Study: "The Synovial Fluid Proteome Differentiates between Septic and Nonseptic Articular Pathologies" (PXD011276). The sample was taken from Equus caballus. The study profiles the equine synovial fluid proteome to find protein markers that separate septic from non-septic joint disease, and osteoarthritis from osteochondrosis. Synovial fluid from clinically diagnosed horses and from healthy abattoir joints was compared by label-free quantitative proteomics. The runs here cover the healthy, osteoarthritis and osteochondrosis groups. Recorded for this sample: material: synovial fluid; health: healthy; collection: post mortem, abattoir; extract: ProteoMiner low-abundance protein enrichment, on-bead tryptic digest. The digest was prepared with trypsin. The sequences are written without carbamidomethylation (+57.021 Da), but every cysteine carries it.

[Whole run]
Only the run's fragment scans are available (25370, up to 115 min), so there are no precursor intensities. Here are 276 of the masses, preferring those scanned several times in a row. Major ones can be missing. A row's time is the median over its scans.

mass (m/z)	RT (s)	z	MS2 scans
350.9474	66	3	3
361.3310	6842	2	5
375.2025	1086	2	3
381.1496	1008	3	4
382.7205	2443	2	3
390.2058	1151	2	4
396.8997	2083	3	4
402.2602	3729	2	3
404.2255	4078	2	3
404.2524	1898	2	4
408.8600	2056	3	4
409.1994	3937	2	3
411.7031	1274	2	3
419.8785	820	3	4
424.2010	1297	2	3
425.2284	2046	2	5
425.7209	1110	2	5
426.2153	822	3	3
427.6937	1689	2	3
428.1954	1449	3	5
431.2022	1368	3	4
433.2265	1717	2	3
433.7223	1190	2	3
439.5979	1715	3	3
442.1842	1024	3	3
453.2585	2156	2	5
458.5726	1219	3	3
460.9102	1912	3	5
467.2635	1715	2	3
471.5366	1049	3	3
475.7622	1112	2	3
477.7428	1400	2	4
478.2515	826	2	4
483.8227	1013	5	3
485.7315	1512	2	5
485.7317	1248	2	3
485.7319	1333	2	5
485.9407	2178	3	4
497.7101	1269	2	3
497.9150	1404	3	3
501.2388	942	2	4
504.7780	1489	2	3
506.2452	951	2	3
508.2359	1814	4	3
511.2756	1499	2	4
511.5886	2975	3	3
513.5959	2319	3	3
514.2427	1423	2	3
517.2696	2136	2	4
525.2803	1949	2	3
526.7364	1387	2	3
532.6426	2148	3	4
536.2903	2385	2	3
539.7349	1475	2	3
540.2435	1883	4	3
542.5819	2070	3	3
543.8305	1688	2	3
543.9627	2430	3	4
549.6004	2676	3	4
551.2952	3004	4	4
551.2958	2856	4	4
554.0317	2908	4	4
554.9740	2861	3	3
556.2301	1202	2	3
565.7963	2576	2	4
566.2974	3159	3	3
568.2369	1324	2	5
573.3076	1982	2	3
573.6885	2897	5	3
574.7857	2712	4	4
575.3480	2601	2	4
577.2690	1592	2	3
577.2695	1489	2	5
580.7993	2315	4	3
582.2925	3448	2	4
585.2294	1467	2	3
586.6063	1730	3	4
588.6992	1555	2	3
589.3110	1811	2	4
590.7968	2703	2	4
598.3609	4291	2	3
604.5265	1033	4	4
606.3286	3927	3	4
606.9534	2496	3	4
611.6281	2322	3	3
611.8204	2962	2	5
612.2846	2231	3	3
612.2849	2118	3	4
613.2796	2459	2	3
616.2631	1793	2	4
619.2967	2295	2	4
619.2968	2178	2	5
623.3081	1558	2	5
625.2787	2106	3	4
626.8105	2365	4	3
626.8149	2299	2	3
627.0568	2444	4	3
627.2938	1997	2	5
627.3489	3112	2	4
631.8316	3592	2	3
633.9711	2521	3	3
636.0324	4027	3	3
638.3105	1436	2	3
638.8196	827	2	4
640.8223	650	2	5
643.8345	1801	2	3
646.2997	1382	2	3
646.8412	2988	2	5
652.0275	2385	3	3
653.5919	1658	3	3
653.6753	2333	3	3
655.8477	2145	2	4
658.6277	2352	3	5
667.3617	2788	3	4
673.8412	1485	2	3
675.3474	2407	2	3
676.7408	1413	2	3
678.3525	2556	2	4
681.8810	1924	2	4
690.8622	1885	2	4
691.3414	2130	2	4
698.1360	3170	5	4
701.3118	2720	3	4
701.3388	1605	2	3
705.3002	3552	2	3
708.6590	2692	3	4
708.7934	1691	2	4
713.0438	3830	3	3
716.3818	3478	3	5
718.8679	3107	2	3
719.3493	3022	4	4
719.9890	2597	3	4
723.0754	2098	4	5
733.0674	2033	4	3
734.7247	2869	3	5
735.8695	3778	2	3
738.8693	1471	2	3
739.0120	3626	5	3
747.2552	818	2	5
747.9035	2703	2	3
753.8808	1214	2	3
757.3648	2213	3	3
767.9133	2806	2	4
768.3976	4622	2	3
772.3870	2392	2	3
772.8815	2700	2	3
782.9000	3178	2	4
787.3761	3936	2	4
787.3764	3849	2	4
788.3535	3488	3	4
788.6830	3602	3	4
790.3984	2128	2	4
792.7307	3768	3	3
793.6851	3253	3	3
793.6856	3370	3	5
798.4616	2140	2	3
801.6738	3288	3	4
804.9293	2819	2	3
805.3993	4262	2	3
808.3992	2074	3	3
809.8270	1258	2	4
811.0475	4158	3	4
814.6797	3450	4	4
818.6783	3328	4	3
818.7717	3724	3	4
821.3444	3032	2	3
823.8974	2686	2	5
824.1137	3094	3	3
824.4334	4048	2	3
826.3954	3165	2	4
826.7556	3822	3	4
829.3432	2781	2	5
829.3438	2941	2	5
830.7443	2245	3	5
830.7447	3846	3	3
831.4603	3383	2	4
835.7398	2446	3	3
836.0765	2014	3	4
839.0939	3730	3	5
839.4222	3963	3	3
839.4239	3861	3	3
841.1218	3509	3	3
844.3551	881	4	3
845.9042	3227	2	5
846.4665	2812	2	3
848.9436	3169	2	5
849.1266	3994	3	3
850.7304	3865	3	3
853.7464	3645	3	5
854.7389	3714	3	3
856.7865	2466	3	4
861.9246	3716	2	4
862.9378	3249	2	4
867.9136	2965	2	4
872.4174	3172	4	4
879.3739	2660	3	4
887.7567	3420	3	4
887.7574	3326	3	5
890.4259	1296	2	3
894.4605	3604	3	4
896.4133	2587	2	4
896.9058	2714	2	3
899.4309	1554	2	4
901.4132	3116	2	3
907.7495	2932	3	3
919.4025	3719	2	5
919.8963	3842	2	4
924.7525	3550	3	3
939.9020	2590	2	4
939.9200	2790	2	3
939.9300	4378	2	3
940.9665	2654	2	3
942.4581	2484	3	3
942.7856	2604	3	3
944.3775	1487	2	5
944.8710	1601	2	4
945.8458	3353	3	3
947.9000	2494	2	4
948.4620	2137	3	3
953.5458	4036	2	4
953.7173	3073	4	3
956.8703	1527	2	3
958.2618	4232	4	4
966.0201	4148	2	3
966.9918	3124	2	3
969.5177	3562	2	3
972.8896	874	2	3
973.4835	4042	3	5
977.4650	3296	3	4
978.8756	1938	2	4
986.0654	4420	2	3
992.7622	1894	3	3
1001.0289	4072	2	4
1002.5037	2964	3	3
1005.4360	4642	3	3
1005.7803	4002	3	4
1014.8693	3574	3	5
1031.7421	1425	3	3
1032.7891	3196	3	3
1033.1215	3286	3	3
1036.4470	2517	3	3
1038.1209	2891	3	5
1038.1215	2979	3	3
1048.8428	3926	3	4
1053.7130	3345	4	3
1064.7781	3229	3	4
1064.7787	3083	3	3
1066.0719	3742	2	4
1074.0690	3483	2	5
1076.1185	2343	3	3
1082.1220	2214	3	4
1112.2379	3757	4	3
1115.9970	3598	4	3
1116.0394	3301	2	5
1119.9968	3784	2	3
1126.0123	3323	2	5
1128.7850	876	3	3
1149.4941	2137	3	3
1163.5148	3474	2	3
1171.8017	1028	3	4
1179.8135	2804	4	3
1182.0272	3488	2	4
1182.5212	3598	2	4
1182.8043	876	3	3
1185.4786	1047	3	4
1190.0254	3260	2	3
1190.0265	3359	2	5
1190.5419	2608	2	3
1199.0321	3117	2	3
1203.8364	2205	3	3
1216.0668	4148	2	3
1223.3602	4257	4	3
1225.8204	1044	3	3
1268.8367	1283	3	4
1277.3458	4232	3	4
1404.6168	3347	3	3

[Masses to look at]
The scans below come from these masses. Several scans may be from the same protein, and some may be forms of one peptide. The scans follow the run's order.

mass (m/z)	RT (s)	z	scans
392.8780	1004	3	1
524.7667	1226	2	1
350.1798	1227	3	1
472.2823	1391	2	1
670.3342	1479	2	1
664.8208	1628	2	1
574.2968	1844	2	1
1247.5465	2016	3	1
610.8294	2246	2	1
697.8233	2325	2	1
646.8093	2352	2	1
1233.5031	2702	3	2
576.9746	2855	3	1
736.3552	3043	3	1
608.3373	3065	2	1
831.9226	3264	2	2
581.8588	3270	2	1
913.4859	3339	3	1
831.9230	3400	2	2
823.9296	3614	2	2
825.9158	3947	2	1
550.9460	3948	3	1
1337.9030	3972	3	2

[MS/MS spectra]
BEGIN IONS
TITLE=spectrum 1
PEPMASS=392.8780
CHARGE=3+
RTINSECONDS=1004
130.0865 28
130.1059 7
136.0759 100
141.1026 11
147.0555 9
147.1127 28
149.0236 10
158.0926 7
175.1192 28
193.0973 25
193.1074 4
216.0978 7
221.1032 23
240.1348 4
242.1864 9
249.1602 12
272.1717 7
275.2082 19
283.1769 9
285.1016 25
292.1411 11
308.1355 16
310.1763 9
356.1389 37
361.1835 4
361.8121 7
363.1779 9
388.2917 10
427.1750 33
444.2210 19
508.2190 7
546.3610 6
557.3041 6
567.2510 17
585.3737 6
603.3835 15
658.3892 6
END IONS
Top candidate: M(+15.99)HAAFGGTLKK, probability 0.99
Fragment ions: [(147.1127, "y1"), (275.2082, "y2"), (388.2917, "y3"), (546.3610, "y5"), (603.3835, "y6"), (285.1016, "b2"), (356.1389, "b3"), (427.1750, "b4"), (130.0865, "y1-NH3"), (585.3737, "y6-H2O"), (221.1032, "b2-CH4SO"), (292.1411, "b3-CH4SO"), (363.1779, "b4-CH4SO"), (216.0978, "internal-GGT")]

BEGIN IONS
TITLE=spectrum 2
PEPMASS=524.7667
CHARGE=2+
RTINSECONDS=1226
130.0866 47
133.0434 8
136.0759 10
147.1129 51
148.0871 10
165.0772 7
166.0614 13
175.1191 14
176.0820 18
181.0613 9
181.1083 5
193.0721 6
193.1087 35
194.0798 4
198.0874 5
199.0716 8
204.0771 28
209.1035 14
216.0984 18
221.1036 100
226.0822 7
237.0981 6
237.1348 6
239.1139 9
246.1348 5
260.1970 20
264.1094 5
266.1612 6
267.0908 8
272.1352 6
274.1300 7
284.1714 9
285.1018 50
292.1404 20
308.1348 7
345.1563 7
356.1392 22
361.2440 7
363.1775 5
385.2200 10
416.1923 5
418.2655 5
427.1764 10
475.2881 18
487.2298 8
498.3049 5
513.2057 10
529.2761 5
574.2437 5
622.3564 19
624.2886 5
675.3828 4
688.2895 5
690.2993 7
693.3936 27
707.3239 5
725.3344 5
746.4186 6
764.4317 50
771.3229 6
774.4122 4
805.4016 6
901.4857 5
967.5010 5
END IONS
Relative to scan 1, the neutral mass is about 128.09 Da lighter. The peaks in common include scan 1's b2, b3, b4 and y1. Shifted by that mass: that scan's y3 to 260.1970 (y2 here), y5 to 418.2655 (y4 here), y6 to 475.2881 (y5 here).
Top candidate: M(+15.99)HAAFGGTLK, probability 0.99
Fragment ions: [(147.1129, "y1"), (260.1970, "y2"), (361.2440, "y3"), (418.2655, "y4"), (475.2881, "y5"), (622.3564, "y6"), (693.3936, "y7"), (764.4317, "y8"), (901.4857, "y9"), (285.1018, "b2"), (356.1392, "b3"), (427.1764, "b4"), (574.2437, "b5"), (688.2895, "b7"), (130.0866, "y1-NH3"), (675.3828, "y7-H2O"), (746.4186, "y8-H2O"), (221.1036, "b2-CH4SO"), (267.0908, "b2-H2O"), (292.1404, "b3-CH4SO"), (363.1775, "b4-CH4SO"), (624.2886, "b7-CH4SO"), (725.3344, "b8-CH4SO"), (771.3229, "b8-H2O"), (181.1083, "internal-HA-CO"), (198.0874, "internal-GGT-H2O"), (209.1035, "internal-HA"), (216.0984, "internal-GGT")]

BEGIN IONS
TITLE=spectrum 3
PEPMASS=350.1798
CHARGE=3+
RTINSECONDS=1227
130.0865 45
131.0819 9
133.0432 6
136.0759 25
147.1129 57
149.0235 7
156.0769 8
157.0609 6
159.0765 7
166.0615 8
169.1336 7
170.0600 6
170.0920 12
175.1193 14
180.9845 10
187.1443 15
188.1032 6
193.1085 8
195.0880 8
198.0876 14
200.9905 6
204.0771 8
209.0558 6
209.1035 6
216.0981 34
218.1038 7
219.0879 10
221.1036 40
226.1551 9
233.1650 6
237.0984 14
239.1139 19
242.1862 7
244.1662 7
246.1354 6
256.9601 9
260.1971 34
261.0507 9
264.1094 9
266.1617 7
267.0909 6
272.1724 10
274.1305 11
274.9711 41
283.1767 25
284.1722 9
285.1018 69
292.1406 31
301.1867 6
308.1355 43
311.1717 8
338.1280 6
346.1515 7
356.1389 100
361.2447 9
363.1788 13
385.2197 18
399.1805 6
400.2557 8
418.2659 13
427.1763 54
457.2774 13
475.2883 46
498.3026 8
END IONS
Same neutral mass as scan 2, at another charge and at about the same time. Recurring here: scan 2's b2, b3, b4, y1, y2, y3, y4 and y5.
Top candidate: M(+15.99)HAAFGGTLK, probability 0.99
Fragment ions: [(147.1129, "y1"), (260.1971, "y2"), (361.2447, "y3"), (418.2659, "y4"), (475.2883, "y5"), (285.1018, "b2"), (356.1389, "b3"), (427.1763, "b4"), (130.0865, "y1-NH3"), (242.1862, "y2-H2O"), (400.2557, "y4-H2O"), (457.2774, "y5-H2O"), (221.1036, "b2-CH4SO"), (267.0909, "b2-H2O"), (292.1406, "b3-CH4SO"), (338.1280, "b3-H2O"), (363.1788, "b4-CH4SO"), (399.1805, "a4"), (131.0819, "internal-GT-CO"), (159.0765, "internal-GT"), (198.0876, "internal-GGT-H2O"), (209.1035, "internal-HA"), (216.0981, "internal-GGT")]

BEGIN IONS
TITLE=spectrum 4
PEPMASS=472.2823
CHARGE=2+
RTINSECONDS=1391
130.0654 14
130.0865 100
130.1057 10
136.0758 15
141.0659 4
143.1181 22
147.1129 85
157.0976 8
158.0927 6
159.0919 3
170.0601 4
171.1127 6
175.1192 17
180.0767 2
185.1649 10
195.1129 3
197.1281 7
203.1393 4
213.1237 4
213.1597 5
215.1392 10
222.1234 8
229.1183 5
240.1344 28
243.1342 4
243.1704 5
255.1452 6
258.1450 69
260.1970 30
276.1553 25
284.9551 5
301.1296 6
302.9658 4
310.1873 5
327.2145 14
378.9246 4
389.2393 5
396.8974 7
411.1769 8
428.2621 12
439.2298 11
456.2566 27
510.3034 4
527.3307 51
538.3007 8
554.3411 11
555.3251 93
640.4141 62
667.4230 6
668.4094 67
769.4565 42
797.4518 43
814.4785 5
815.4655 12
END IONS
Top candidate: GLREVIEK, probability 0.99
Fragment ions: [(147.1129, "y1"), (276.1553, "y2"), (389.2393, "y3"), (171.1127, "b2"), (327.2145, "b3"), (456.2566, "b4"), (555.3251, "b5"), (668.4094, "b6"), (797.4518, "b7"), (130.0865, "y1-NH3"), (258.1450, "y2-H2O"), (310.1873, "b3-NH3"), (439.2298, "b4-NH3"), (538.3007, "b5-NH3"), (143.1181, "a2"), (428.2621, "a4"), (527.3307, "a5"), (640.4141, "a6"), (769.4565, "a7"), (185.1649, "internal-VI-CO"), (213.1597, "internal-VI"), (215.1392, "internal-IE-CO"), (229.1183, "internal-EV"), (243.1342, "internal-IE")]

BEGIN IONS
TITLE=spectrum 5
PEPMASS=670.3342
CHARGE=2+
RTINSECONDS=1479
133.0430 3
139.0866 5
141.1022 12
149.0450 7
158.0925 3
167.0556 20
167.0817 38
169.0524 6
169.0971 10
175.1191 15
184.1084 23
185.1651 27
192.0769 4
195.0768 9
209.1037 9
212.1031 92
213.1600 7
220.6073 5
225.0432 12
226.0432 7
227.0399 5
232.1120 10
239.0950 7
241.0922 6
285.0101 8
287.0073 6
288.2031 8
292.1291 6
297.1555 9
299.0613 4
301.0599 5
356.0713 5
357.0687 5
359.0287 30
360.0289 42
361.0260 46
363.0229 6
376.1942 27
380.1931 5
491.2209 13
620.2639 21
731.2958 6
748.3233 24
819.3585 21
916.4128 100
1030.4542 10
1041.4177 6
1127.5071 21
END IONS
Top candidate: LVPNPAQEDSNR, probability 0.99
Fragment ions: [(175.1191, "y1"), (376.1942, "y3"), (491.2209, "y4"), (620.2639, "y5"), (748.3233, "y6"), (819.3585, "y7"), (916.4128, "y8"), (1030.4542, "y9"), (1127.5071, "y10"), (213.1600, "b2"), (158.0925, "y1-NH3"), (731.2958, "y6-NH3"), (185.1651, "a2"), (297.1555, "internal-PAQ"), (380.1931, "internal-PNPA")]

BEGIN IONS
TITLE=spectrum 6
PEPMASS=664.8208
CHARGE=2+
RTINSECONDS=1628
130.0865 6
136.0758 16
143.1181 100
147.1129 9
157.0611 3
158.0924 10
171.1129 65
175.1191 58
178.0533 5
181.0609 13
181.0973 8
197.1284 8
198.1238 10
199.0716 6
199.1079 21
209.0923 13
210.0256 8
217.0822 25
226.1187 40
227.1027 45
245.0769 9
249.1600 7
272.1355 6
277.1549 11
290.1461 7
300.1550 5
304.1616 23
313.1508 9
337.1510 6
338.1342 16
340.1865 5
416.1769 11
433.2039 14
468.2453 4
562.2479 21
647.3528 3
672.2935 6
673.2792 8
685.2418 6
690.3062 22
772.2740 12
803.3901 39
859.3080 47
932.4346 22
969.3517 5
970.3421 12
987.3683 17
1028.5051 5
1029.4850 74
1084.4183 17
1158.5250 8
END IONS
Top candidate: AVEPQ(+0.98)LQEEER, probability 0.99
Fragment ions: [(175.1191, "y1"), (304.1616, "y2"), (433.2039, "y3"), (562.2479, "y4"), (690.3062, "y5"), (803.3901, "y6"), (932.4346, "y7"), (1029.4850, "y8"), (1158.5250, "y9"), (171.1129, "b2"), (300.1550, "b3"), (158.0924, "y1-NH3"), (416.1769, "y3-NH3"), (672.2935, "y5-H2O"), (673.2792, "y5-NH3"), (143.1181, "a2"), (199.1079, "internal-EP-CO"), (209.0923, "internal-EP-H2O"), (227.1027, "internal-EP"), (340.1865, "internal-PQ(+0.98)L"), (468.2453, "internal-PQ(+0.98)LQ")]

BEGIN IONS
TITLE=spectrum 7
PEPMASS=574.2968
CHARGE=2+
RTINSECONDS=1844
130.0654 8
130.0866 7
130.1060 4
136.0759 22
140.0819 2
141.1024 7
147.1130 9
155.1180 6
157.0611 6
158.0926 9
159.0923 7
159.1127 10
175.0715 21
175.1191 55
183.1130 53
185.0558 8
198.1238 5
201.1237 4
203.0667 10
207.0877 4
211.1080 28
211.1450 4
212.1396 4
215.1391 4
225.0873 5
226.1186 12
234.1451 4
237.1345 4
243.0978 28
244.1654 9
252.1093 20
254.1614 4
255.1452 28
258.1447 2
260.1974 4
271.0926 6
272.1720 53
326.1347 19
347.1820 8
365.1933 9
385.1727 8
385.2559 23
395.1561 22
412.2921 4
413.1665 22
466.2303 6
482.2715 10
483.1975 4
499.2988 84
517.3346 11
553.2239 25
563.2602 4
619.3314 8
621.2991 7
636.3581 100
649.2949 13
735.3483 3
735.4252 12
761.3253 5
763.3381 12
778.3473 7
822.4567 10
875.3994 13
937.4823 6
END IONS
Top candidate: (-17.03)-QVDSVHNLPR, probability 0.99
Fragment ions: [(175.1191, "y1"), (272.1720, "y2"), (385.2559, "y3"), (499.2988, "y4"), (636.3581, "y5"), (735.4252, "y6"), (822.4567, "y7"), (937.4823, "y8"), (211.1080, "b2"), (326.1347, "b3"), (413.1665, "b4"), (649.2949, "b6"), (763.3381, "b7"), (158.0926, "y1-NH3"), (254.1614, "y2-H2O"), (255.1452, "y2-NH3"), (482.2715, "y4-NH3"), (619.3314, "y5-NH3"), (395.1561, "b4-H2O"), (183.1130, "a2"), (385.1727, "a4"), (621.2991, "a6"), (175.0715, "internal-DS-CO"), (185.0558, "internal-DS-H2O"), (203.0667, "internal-DS"), (211.1450, "internal-LP"), (237.1345, "internal-VH"), (252.1093, "internal-HN"), (365.1933, "internal-HNL")]

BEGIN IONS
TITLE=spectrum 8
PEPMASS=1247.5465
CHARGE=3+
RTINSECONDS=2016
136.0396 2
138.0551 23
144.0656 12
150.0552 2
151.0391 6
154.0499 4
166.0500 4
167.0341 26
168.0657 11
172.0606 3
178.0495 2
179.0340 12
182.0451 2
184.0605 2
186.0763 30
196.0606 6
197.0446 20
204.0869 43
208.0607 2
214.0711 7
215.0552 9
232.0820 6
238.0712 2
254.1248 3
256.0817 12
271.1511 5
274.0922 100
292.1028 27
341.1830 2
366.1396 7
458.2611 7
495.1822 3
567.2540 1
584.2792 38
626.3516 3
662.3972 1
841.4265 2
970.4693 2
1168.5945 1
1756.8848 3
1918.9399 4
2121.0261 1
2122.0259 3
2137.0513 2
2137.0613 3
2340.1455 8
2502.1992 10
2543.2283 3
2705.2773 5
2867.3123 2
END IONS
Top candidate: not identified

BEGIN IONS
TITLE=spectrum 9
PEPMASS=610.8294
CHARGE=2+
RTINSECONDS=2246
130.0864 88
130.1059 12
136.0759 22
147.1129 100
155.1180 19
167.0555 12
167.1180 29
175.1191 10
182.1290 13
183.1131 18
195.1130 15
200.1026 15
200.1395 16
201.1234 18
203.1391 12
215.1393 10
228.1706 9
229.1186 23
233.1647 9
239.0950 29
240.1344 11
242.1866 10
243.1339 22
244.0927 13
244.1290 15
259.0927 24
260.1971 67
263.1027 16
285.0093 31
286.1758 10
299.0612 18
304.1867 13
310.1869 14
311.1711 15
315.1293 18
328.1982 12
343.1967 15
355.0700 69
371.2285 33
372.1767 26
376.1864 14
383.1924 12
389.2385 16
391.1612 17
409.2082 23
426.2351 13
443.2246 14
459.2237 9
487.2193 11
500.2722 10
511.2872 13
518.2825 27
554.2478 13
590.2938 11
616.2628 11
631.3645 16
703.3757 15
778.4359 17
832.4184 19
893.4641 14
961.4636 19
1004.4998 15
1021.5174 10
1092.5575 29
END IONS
Top candidate: KAQDFLEELK, probability 0.99
Fragment ions: [(147.1129, "y1"), (260.1971, "y2"), (389.2385, "y3"), (518.2825, "y4"), (631.3645, "y5"), (778.4359, "y6"), (893.4641, "y7"), (1021.5174, "y8"), (1092.5575, "y9"), (200.1395, "b2"), (328.1982, "b3"), (443.2246, "b4"), (590.2938, "b5"), (703.3757, "b6"), (832.4184, "b7"), (961.4636, "b8"), (130.0864, "y1-NH3"), (242.1866, "y2-H2O"), (371.2285, "y3-H2O"), (500.2722, "y4-H2O"), (1004.4998, "y8-NH3"), (182.1290, "b2-H2O"), (183.1131, "b2-NH3"), (310.1869, "b3-H2O"), (311.1711, "b3-NH3"), (200.1026, "internal-AQ"), (215.1393, "internal-LE-CO"), (243.1339, "internal-LE"), (244.0927, "internal-QD"), (259.0927, "internal-EE"), (263.1027, "internal-DF"), (315.1293, "internal-AQD"), (372.1767, "internal-LEE"), (376.1864, "internal-DFL"), (391.1612, "internal-QDF")]

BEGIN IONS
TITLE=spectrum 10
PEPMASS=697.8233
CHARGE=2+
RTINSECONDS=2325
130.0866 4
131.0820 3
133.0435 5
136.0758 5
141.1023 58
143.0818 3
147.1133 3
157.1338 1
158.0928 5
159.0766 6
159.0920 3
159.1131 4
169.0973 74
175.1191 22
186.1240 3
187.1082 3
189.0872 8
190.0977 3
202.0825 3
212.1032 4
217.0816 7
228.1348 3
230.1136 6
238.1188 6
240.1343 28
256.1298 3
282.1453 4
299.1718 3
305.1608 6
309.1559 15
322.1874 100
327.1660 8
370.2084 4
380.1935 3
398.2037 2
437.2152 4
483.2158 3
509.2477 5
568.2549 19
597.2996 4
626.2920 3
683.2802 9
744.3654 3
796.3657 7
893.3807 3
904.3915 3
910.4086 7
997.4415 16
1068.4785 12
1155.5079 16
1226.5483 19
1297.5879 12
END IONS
Top candidate: PAASASNLDMDFR, probability 0.99
Fragment ions: [(175.1191, "y1"), (322.1874, "y2"), (437.2152, "y3"), (568.2549, "y4"), (683.2802, "y5"), (796.3657, "y6"), (910.4086, "y7"), (997.4415, "y8"), (1068.4785, "y9"), (1155.5079, "y10"), (1226.5483, "y11"), (1297.5879, "y12"), (169.0973, "b2"), (240.1343, "b3"), (327.1660, "b4"), (398.2037, "b5"), (158.0928, "y1-NH3"), (305.1608, "y2-NH3"), (893.3807, "y7-NH3"), (309.1559, "b4-H2O"), (380.1935, "b5-H2O"), (141.1023, "a2"), (299.1718, "a4"), (370.2084, "a5"), (131.0820, "internal-AS-CO"), (143.0818, "internal-AA"), (159.0766, "internal-AS"), (202.0825, "internal-SN"), (212.1032, "internal-AAS-H2O"), (228.1348, "internal-NL"), (230.1136, "internal-AAS")]

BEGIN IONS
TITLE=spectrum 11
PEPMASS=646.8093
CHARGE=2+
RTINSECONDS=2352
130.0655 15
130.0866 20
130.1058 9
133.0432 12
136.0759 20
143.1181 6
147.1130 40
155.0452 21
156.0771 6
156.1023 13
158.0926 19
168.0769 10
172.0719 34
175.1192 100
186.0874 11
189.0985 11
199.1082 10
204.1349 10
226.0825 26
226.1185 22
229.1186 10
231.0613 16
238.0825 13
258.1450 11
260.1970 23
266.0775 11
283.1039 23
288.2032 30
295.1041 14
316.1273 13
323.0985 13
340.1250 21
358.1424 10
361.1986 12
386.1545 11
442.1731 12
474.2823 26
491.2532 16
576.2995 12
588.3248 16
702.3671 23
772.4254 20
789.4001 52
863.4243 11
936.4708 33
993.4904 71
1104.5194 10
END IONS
Top candidate: GNQGFSNNWLR, probability 0.99
Fragment ions: [(175.1192, "y1"), (288.2032, "y2"), (474.2823, "y3"), (588.3248, "y4"), (702.3671, "y5"), (789.4001, "y6"), (936.4708, "y7"), (993.4904, "y8"), (172.0719, "b2"), (158.0926, "y1-NH3"), (1104.5194, "y9-NH3"), (155.0452, "b2-NH3"), (283.1039, "b3-NH3"), (340.1250, "b4-NH3"), (186.0874, "internal-QG"), (316.1273, "internal-SNN")]

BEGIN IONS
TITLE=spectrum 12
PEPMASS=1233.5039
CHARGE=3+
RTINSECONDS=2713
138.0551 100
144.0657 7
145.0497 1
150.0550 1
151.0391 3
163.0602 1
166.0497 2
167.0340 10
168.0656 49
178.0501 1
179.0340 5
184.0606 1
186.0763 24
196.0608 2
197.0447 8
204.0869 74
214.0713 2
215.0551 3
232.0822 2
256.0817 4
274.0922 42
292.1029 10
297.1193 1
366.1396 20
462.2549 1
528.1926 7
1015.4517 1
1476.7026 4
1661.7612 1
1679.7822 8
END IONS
Top candidate: not identified

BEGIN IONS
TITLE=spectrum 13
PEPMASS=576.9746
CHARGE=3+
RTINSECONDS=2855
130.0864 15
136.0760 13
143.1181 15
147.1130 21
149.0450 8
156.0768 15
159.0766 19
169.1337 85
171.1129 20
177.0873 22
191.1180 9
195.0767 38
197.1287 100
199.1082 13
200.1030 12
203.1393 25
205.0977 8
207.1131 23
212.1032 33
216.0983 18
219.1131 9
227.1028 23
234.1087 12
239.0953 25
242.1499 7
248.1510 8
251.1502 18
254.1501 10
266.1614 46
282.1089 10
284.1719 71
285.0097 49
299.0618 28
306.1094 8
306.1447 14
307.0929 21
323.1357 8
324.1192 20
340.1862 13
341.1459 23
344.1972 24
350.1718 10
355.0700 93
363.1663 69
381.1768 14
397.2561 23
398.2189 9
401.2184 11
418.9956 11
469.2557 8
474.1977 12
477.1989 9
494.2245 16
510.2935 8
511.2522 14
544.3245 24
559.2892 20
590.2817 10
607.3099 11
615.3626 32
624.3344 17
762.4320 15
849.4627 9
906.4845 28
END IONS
Top candidate: NPELGLAQGSFAFIHK, probability 0.99
Fragment ions: [(147.1130, "y1"), (284.1719, "y2"), (397.2561, "y3"), (544.3245, "y4"), (615.3626, "y5"), (762.4320, "y6"), (849.4627, "y7"), (906.4845, "y8"), (212.1032, "b2"), (341.1459, "b3"), (511.2522, "b5"), (624.3344, "b6"), (130.0864, "y1-NH3"), (266.1614, "y2-H2O"), (195.0767, "b2-NH3"), (323.1357, "b3-H2O"), (324.1192, "b3-NH3"), (494.2245, "b5-NH3"), (607.3099, "b6-NH3"), (242.1499, "internal-GLA"), (306.1447, "internal-SFA"), (340.1862, "internal-PEL"), (363.1663, "internal-GSFA"), (398.2189, "internal-FIH"), (469.2557, "internal-AFIH"), (510.2935, "internal-PELGL")]

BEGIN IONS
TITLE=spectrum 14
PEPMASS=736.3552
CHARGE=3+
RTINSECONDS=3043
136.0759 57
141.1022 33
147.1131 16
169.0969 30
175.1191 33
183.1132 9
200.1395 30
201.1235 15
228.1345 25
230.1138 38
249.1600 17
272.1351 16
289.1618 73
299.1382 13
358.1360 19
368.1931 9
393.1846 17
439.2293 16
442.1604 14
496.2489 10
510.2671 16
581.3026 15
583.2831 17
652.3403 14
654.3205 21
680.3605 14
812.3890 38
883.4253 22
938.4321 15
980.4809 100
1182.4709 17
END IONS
Top candidate: GGGDAPGAAAAAAAAFPASAASFSSR, probability 0.90
Fragment ions: [(175.1191, "y1"), (496.2489, "y4"), (583.2831, "y5"), (654.3205, "y6"), (812.3890, "y8"), (883.4253, "y9"), (980.4809, "y10"), (358.1360, "b5"), (938.4321, "b13"), (230.1138, "internal-ASA"), (368.1931, "internal-PGAAA"), (439.2293, "internal-PGAAAA")]

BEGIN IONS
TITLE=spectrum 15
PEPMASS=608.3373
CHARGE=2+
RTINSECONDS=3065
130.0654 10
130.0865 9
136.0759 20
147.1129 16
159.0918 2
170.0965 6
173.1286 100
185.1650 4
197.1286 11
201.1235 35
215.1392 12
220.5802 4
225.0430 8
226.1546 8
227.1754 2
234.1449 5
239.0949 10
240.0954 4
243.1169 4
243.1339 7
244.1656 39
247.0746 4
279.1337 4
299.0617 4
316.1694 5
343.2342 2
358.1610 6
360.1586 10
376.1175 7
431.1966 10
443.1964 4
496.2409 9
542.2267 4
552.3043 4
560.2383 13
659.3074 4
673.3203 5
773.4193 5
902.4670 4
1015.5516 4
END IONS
Top candidate: TVIEDMLAVPK, probability 0.99
Fragment ions: [(147.1129, "y1"), (244.1656, "y2"), (343.2342, "y3"), (773.4193, "y7"), (902.4670, "y8"), (1015.5516, "y9"), (201.1235, "b2"), (130.0865, "y1-NH3"), (226.1546, "y2-H2O"), (173.1286, "a2"), (197.1286, "internal-VP"), (215.1392, "internal-IE-CO"), (243.1339, "internal-IE"), (247.0746, "internal-DM"), (316.1694, "internal-MLA"), (358.1610, "internal-IED"), (360.1586, "internal-DML"), (376.1175, "internal-EDM"), (431.1966, "internal-DMLA")]

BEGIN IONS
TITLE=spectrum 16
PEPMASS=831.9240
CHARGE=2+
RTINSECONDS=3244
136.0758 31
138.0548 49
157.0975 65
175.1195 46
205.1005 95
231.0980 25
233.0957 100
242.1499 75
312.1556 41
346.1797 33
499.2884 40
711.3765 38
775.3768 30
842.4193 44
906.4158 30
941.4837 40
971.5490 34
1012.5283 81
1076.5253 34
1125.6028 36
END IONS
Top candidate: TMLQIAVMPM(+15.99)LNER, probability 0.85
Fragment ions: [(175.1195, "y1"), (775.3768, "y6"), (906.4158, "y7"), (1076.5253, "y9"), (233.0957, "b2"), (346.1797, "b3"), (711.3765, "y6-CH4SO"), (842.4193, "y7-CH4SO"), (941.4837, "y8-CH4SO"), (1012.5283, "y9-CH4SO"), (1125.6028, "y10-CH4SO"), (205.1005, "a2")]

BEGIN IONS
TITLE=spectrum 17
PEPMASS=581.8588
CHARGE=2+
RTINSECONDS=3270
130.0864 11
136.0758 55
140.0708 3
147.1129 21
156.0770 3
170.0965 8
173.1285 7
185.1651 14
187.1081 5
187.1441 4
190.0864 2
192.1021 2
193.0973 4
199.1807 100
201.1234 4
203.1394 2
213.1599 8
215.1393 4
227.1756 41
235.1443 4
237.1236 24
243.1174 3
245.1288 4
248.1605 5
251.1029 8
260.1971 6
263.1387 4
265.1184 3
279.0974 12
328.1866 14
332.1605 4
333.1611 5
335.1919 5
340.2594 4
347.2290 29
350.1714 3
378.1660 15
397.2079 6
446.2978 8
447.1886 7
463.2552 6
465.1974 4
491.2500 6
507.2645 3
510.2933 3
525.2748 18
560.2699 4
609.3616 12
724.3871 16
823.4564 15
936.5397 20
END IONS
Top candidate: LILVDYVSLK, probability 0.99
Fragment ions: [(147.1129, "y1"), (260.1971, "y2"), (347.2290, "y3"), (446.2978, "y4"), (609.3616, "y5"), (724.3871, "y6"), (823.4564, "y7"), (936.5397, "y8"), (227.1756, "b2"), (340.2594, "b3"), (130.0864, "y1-NH3"), (199.1807, "a2"), (173.1285, "internal-SL-CO"), (185.1651, "internal-LV-CO"), (187.1081, "internal-VS"), (201.1234, "internal-SL"), (213.1599, "internal-LV"), (235.1443, "internal-YV-CO"), (251.1029, "internal-DY-CO"), (263.1387, "internal-YV"), (279.0974, "internal-DY"), (328.1866, "internal-LVD"), (332.1605, "internal-YVS-H2O"), (350.1714, "internal-YVS"), (378.1660, "internal-VDY"), (463.2552, "internal-YVSL"), (465.1974, "internal-DYVS"), (491.2500, "internal-LVDY"), (136.0758, "imm Y")]

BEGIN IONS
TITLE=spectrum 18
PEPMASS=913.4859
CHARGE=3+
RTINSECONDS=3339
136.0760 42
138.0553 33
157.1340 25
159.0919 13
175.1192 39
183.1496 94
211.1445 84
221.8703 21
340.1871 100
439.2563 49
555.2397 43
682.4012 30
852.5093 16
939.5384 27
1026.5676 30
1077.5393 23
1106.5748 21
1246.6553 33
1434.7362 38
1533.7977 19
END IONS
Top candidate: PLEVPLNDDLVVSTGYSSGLATVHVR, probability 0.90
Fragment ions: [(175.1192, "y1"), (682.4012, "y6"), (852.5093, "y8"), (939.5384, "y9"), (1026.5676, "y10"), (1246.6553, "y12"), (1434.7362, "y14"), (1533.7977, "y15"), (211.1445, "b2"), (340.1871, "b3"), (439.2563, "b4"), (1106.5748, "b10"), (183.1496, "a2"), (555.2397, "internal-PLNDD"), (136.0760, "imm Y")]

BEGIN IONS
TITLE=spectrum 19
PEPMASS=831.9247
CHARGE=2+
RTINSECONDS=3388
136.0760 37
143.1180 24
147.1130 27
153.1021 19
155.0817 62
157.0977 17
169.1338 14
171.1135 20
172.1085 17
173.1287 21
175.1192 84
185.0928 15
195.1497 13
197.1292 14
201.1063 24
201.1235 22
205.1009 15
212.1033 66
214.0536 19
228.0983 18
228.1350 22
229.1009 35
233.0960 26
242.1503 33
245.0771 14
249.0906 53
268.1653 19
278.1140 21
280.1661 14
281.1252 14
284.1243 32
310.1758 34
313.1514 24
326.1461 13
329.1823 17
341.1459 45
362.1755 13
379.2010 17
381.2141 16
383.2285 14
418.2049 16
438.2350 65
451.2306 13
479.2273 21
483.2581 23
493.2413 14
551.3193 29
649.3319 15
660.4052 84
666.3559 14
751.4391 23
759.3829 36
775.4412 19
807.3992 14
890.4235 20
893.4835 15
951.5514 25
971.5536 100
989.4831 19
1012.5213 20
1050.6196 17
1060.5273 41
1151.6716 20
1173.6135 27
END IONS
Top candidate: TM(+15.99)LQIAVMPMLNER, probability 0.99
Fragment ions: [(175.1192, "y1"), (418.2049, "y3"), (759.3829, "y6"), (890.4235, "y7"), (989.4831, "y8"), (1060.5273, "y9"), (1173.6135, "y10"), (249.0906, "b2"), (362.1755, "b3"), (185.0928, "b2-CH4SO")]
Probably co-isolated: GPGEGLTVTVSLIGAYK (2+, m/z 831.46): y1 147.1130, b2 155.0817, b3 212.1033, y2 310.1758, b4 341.1459, y3 381.2141, y4 438.2350, y5 551.3193, y7 751.4391, y9 951.5514, y10 1050.6196, y11 1151.6716

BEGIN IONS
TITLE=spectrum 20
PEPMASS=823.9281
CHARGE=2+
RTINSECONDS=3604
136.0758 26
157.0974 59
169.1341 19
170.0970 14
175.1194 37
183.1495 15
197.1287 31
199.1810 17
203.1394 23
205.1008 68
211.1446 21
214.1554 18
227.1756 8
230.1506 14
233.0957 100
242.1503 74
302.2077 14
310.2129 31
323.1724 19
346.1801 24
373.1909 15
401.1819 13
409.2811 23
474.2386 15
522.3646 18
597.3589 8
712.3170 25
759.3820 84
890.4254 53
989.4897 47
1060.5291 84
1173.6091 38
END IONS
Relative to scan 16, this peptide measures about 15.99 Da lighter. The peaks in common include scan 16's b2, b3 and y1. Moved by the same mass: that scan's y6 to 759.3820, y7 to 890.4254, y9 to 1060.5291.
Top candidate: TMLQIAVMPMLNER, probability 0.99
Fragment ions: [(175.1194, "y1"), (759.3820, "y6"), (890.4254, "y7"), (989.4897, "y8"), (1060.5291, "y9"), (1173.6091, "y10"), (233.0957, "b2"), (346.1801, "b3"), (474.2386, "b4"), (401.1819, "y3-NH3"), (205.1008, "a2"), (214.1554, "internal-LQ-CO"), (242.1503, "internal-LQ"), (373.1909, "internal-MLQ")]

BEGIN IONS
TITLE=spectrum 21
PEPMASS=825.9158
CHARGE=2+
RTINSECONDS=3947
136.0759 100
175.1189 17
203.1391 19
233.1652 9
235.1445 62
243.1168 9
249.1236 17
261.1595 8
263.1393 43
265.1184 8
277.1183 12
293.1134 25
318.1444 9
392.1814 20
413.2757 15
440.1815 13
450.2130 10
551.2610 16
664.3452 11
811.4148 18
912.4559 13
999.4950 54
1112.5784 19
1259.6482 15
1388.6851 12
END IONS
Top candidate: VYEFLSTFITSGMR, probability 0.99
Fragment ions: [(175.1189, "y1"), (450.2130, "y4"), (551.2610, "y5"), (664.3452, "y6"), (811.4148, "y7"), (912.4559, "y8"), (999.4950, "y9"), (1112.5784, "y10"), (1259.6482, "y11"), (1388.6851, "y12"), (263.1393, "b2"), (392.1814, "b3"), (235.1445, "a2"), (233.1652, "internal-FL-CO"), (249.1236, "internal-TF"), (261.1595, "internal-FL"), (265.1184, "internal-YE-CO"), (277.1183, "internal-EF"), (293.1134, "internal-YE"), (440.1815, "internal-YEF"), (136.0759, "imm Y")]

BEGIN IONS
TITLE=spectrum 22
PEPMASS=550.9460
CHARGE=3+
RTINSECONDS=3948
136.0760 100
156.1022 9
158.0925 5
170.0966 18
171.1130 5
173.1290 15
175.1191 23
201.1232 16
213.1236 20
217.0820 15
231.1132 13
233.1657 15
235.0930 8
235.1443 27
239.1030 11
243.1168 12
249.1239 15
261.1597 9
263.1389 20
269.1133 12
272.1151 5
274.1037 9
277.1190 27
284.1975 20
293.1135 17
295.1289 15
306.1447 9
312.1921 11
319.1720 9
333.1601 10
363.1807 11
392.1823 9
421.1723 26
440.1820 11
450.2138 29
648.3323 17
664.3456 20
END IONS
The same neutral mass as scan 21, at another charge and at about the same time. The peaks in common include that scan's b2, b3, y1, y4 and y6.
Top candidate: VYEFLSTFITSGMR, probability 0.90
Fragment ions: [(175.1191, "y1"), (363.1807, "y3"), (450.2138, "y4"), (664.3456, "y6"), (263.1389, "b2"), (392.1823, "b3"), (158.0925, "y1-NH3"), (235.1443, "a2"), (440.1820, "internal-YEF"), (136.0760, "imm Y")]

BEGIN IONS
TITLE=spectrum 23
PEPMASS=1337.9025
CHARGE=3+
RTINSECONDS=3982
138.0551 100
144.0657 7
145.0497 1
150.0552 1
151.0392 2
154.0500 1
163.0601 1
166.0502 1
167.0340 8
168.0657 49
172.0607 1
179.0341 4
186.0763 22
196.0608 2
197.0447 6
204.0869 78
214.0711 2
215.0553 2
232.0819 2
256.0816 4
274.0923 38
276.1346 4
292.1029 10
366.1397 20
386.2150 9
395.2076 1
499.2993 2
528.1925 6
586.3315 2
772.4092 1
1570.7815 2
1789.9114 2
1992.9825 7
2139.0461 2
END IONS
Top candidate: GAFFPLAEAN(+2221.79)WSLPNR, probability 0.90
Fragment ions: [(386.2150, "y3"), (499.2993, "y4"), (586.3315, "y5"), (772.4092, "y6"), (276.1346, "b3"), (138.0551, "oxonium HexNAc fragment"), (144.0657, "oxonium HexNAc fragment"), (168.0657, "oxonium HexNAc-2H2O"), (186.0763, "oxonium HexNAc-H2O"), (204.0869, "oxonium HexNAc"), (274.0923, "oxonium NeuAc-H2O"), (292.1029, "oxonium NeuAc"), (366.1397, "oxonium HexHexNAc"), (528.1925, "oxonium Hex2HexNAc"), (1789.9114, "Y0"), (1992.9825, "Y1"), (2139.0461, "Y1+Fuc")]

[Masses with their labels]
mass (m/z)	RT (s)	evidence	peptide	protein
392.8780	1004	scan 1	M(+15.99)HAAFGGTLKK	PLTP
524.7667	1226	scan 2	M(+15.99)HAAFGGTLK	PLTP
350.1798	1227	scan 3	M(+15.99)HAAFGGTLK	PLTP
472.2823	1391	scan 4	GLREVIEK	PLTP
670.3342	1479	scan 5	LVPNPAQEDSNR	THBS4
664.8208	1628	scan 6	AVEPQ(+0.98)LQEEER	PLTP
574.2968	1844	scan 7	(-17.03)-QVDSVHNLPR	THBS4
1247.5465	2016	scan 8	not assigned	-
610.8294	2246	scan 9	KAQDFLEELK	THBS4
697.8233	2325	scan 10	PAASASNLDMDFR	PLTP
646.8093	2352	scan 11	GNQGFSNNWLR	CRTAC1
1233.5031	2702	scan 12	not assigned	-
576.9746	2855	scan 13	NPELGLAQGSFAFIHK	SERPINA10
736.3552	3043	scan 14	GGGDAPGAAAAAAAAFPASAASFSSR	GAS1
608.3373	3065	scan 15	TVIEDMLAVPK	GAS1
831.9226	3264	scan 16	TMLQIAVMPM(+15.99)LNER	PLTP
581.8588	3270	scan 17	LILVDYVSLK	SERPINA10
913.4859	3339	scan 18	PLEVPLNDDLVVSTGYSSGLATVHVR	Complement C5 (A0A9L0RMF3)
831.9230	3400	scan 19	TM(+15.99)LQIAVMPMLNER	PLTP
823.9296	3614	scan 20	TMLQIAVMPMLNER	PLTP
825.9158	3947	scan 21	VYEFLSTFITSGMR	PLTP
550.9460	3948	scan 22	VYEFLSTFITSGMR	PLTP
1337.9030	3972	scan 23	GAFFPLAEAN(+2221.79)WSLPNR	PLTP

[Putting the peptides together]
- Scans 1, 2, 3, 4, 6, 10, 16, 19, 20, 21, 22 and 23: 8 peptides of Phospholipid transfer protein (PLTP, F7CR03). These scans cover residues 204-228, 274-313, 467-480 and 518-525 of its 547 residues.
- Scans 5, 7 and 9: 3 peptides of Thrombospondin-4 (THBS4, F7E0P3). These scans cover residues 149-158, 178-187 and 685-696 of its 961 residues.
- Scans 13 and 17: 2 peptides of Serpin family A member 10 (SERPINA10, A0A5F5Q4D2). These scans cover residues 187-202 and 262-271 of its 476 residues.
- Scans 14 and 15: 2 peptides of Growth arrest specific 1 (GAS1, A0A9L0R3U8). These scans cover residues 80-105 and 208-218 of its 347 residues.